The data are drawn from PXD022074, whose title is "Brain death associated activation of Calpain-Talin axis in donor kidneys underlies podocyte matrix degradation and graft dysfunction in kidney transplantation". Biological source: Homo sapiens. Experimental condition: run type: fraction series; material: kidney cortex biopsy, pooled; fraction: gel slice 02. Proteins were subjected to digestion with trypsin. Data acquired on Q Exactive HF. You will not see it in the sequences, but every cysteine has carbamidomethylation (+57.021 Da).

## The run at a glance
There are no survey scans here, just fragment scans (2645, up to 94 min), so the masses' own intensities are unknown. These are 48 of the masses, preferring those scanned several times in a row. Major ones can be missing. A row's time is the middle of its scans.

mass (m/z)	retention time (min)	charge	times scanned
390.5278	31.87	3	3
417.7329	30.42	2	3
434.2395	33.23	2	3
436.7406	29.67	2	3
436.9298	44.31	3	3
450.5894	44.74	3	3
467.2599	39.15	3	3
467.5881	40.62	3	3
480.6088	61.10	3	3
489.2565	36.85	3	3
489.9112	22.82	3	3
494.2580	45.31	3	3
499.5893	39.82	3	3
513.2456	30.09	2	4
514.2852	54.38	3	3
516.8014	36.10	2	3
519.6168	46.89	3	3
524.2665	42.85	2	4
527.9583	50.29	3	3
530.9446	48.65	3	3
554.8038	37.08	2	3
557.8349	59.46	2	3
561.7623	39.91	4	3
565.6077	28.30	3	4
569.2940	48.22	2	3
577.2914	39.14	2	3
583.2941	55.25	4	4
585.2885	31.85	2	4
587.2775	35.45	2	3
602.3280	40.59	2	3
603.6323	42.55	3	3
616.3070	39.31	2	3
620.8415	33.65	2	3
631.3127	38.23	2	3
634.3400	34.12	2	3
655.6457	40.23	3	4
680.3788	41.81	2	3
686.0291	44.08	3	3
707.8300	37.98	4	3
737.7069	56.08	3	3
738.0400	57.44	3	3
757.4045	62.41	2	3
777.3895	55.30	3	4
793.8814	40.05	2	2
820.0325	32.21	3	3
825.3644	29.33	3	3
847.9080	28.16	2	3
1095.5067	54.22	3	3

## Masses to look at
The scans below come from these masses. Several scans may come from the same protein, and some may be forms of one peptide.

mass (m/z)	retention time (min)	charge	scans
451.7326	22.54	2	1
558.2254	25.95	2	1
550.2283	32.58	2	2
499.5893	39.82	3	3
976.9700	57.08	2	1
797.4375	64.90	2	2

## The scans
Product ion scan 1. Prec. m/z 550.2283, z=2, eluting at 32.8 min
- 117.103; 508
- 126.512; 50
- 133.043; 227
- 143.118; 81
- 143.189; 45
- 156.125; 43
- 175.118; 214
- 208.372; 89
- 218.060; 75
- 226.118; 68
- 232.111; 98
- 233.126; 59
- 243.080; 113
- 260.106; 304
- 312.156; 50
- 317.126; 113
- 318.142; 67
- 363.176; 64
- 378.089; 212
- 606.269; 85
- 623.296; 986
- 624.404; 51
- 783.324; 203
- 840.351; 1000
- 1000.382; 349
Call: VCGCPYGMR
Posterior probability: 0.99
Alternatives: -
From: Low-density lipoprotein receptor-related protein 2 (LRP2, P98164)
Peak annotations: 133.043 imm. C(cam), 175.118 y1, 218.060 internal-CG, 232.111 a2, 260.106 b2, 312.156 y5²⁺, 317.126 b3, 318.142 internal-PYG, 363.176 y3, 378.089 internal-CGC, 606.269 y5-NH3, 623.296 y5, 783.324 y6, 840.351 y7, 1000.382 y8

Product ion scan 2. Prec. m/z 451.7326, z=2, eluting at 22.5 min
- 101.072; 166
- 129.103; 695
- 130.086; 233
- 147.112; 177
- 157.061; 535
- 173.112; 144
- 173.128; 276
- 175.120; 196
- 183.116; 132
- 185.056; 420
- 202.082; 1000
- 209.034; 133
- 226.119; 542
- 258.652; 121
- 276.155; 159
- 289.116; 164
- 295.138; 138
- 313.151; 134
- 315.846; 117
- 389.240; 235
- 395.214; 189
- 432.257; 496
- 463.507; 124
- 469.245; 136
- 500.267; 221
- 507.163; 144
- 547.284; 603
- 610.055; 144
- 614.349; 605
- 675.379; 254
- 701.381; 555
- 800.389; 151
Call: SNSPQLEK
Posterior probability: 0.99
Alternatives: -
From: Cubilin (CUBN, O60494)
Peak annotations: 101.072 imm. Q, 129.103 y1-H2O, 130.086 y1-NH3, 147.112 y1, 185.056 b2-NH3, 202.082 b2, 226.119 internal-PQ, 276.155 y2, 289.116 b3, 295.138 internal-SPQ-H2O, 313.151 internal-SPQ, 389.240 y3, 500.267 y4-NH3, 614.349 y5, 701.381 y6

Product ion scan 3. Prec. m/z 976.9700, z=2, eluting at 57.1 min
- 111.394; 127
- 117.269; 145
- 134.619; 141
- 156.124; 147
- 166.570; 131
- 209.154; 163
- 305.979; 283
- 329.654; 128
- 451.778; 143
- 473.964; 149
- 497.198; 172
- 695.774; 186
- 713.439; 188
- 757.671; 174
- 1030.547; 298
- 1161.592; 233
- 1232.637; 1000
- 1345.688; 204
Call: YDGSGQIAMTTN[+0.9840]LLSQPR
Posterior probability: 0.85
Alternatives: -
From: Low-density lipoprotein receptor-related protein 2 (LRP2, P98164)
Peak annotations: 713.439 y6, 1030.547 y9, 1161.592 y10, 1232.637 y11, 1345.688 y12

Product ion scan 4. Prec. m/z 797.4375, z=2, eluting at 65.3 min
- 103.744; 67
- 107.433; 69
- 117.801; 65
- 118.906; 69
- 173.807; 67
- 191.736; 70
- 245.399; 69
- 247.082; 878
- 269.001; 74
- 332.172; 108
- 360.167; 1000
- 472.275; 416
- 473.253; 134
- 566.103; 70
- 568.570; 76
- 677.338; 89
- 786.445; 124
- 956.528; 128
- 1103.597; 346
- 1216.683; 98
Call: VMFLLVDKETDKR
Posterior probability: 0.60
Alternatives: -
From: Na(+)/H(+) exchange regulatory cofactor NHE-RF3 (PDZK1, Q5T2W1) (or a close relative), if the peptide is right
Peak annotations: 360.167 b3-H2O, 473.253 b4-H2O, 1103.597 y9, 1216.683 y10

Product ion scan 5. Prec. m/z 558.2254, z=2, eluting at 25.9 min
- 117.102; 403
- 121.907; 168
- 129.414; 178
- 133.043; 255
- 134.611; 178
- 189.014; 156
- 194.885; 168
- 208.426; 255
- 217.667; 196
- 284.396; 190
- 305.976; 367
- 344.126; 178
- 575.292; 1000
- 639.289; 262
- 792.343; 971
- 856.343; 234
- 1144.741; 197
Call: VCGCPYGM[+15.9949]R
Posterior probability: 0.90
Alternatives: -
From: Low-density lipoprotein receptor-related protein 2 (LRP2, P98164)
Peak annotations: 133.043 imm. C(cam), 575.292 y5-CH4SO, 639.289 y5, 792.343 y7-CH4SO, 856.343 y7

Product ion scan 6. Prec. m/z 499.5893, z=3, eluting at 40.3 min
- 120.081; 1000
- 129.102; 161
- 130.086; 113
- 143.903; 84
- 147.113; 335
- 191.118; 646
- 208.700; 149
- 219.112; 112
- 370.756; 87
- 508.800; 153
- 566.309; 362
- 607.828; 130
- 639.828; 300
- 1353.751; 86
Call: AFM[+15.9949]DGSNRKDLVK
Posterior probability: 0.90
Alternatives: -
From: Low-density lipoprotein receptor-related protein 2 (LRP2, P98164)
Peak annotations: 120.081 imm. F, 129.102 y1-H2O, 130.086 y1-NH3, 147.113 y1, 191.118 a2, 219.112 b2, 508.800 y9²⁺, 566.309 y10²⁺, 607.828 y11-CH4SO²⁺, 639.828 y11²⁺

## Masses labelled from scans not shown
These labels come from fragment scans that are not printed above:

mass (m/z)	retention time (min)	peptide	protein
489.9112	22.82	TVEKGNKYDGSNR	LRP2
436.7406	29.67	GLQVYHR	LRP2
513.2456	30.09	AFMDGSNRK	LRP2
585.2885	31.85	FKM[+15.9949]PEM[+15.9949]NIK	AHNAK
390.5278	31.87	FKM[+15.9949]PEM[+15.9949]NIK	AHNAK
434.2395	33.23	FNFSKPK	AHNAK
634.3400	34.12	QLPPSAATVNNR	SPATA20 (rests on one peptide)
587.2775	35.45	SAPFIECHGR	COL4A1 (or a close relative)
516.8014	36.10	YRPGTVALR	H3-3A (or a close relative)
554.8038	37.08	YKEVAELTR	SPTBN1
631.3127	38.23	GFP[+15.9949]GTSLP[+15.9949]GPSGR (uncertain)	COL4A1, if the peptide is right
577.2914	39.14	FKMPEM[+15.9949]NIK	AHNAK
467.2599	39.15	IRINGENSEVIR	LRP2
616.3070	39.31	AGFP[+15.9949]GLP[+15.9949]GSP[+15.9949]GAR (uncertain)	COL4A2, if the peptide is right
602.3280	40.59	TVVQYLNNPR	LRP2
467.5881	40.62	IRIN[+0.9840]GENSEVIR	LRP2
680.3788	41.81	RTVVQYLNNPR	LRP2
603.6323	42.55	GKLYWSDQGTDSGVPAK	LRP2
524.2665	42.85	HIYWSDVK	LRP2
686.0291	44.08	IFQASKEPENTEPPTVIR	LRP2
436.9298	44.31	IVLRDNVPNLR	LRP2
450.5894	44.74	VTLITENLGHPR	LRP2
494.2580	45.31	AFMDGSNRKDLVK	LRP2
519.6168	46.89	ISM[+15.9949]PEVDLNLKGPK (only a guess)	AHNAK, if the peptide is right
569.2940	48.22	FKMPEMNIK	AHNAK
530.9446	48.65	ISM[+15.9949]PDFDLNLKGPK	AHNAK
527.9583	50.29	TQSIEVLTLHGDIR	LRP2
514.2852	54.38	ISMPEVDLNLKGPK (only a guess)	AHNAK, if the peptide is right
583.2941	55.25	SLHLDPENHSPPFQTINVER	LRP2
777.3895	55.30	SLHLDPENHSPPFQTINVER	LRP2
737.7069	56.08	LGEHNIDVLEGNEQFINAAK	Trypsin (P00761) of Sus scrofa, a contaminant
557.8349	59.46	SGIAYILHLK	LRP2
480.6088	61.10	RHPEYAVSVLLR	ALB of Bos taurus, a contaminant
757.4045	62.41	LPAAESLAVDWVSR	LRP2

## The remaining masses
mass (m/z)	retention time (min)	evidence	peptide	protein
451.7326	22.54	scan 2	SNSPQLEK	CUBN
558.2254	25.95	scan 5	VCGCPYGM[+15.9949]R	LRP2
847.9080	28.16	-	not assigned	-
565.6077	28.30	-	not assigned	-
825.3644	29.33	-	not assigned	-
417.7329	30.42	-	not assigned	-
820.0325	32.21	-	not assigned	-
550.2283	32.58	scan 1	VCGCPYGMR	LRP2
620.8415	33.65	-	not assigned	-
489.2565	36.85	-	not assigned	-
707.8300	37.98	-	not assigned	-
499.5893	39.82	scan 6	AFM[+15.9949]DGSNRKDLVK	LRP2
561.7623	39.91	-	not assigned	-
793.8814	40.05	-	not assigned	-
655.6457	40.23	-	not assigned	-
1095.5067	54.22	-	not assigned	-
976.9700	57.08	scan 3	YDGSGQIAMTTN[+0.9840]LLSQPR	LRP2
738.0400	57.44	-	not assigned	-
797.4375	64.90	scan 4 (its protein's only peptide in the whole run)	VMFLLVDKETDKR (uncertain)	PDZK1 (or a close relative), if the peptide is right (rests on one peptide)

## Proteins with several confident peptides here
- Scans 1, 3, 5 and 6: 3 peptides of Low-density lipoprotein receptor-related protein 2 (LRP2, P98164). These scans cover residues 541-553, 997-1005 and 2621-2638 of its 4655 residues.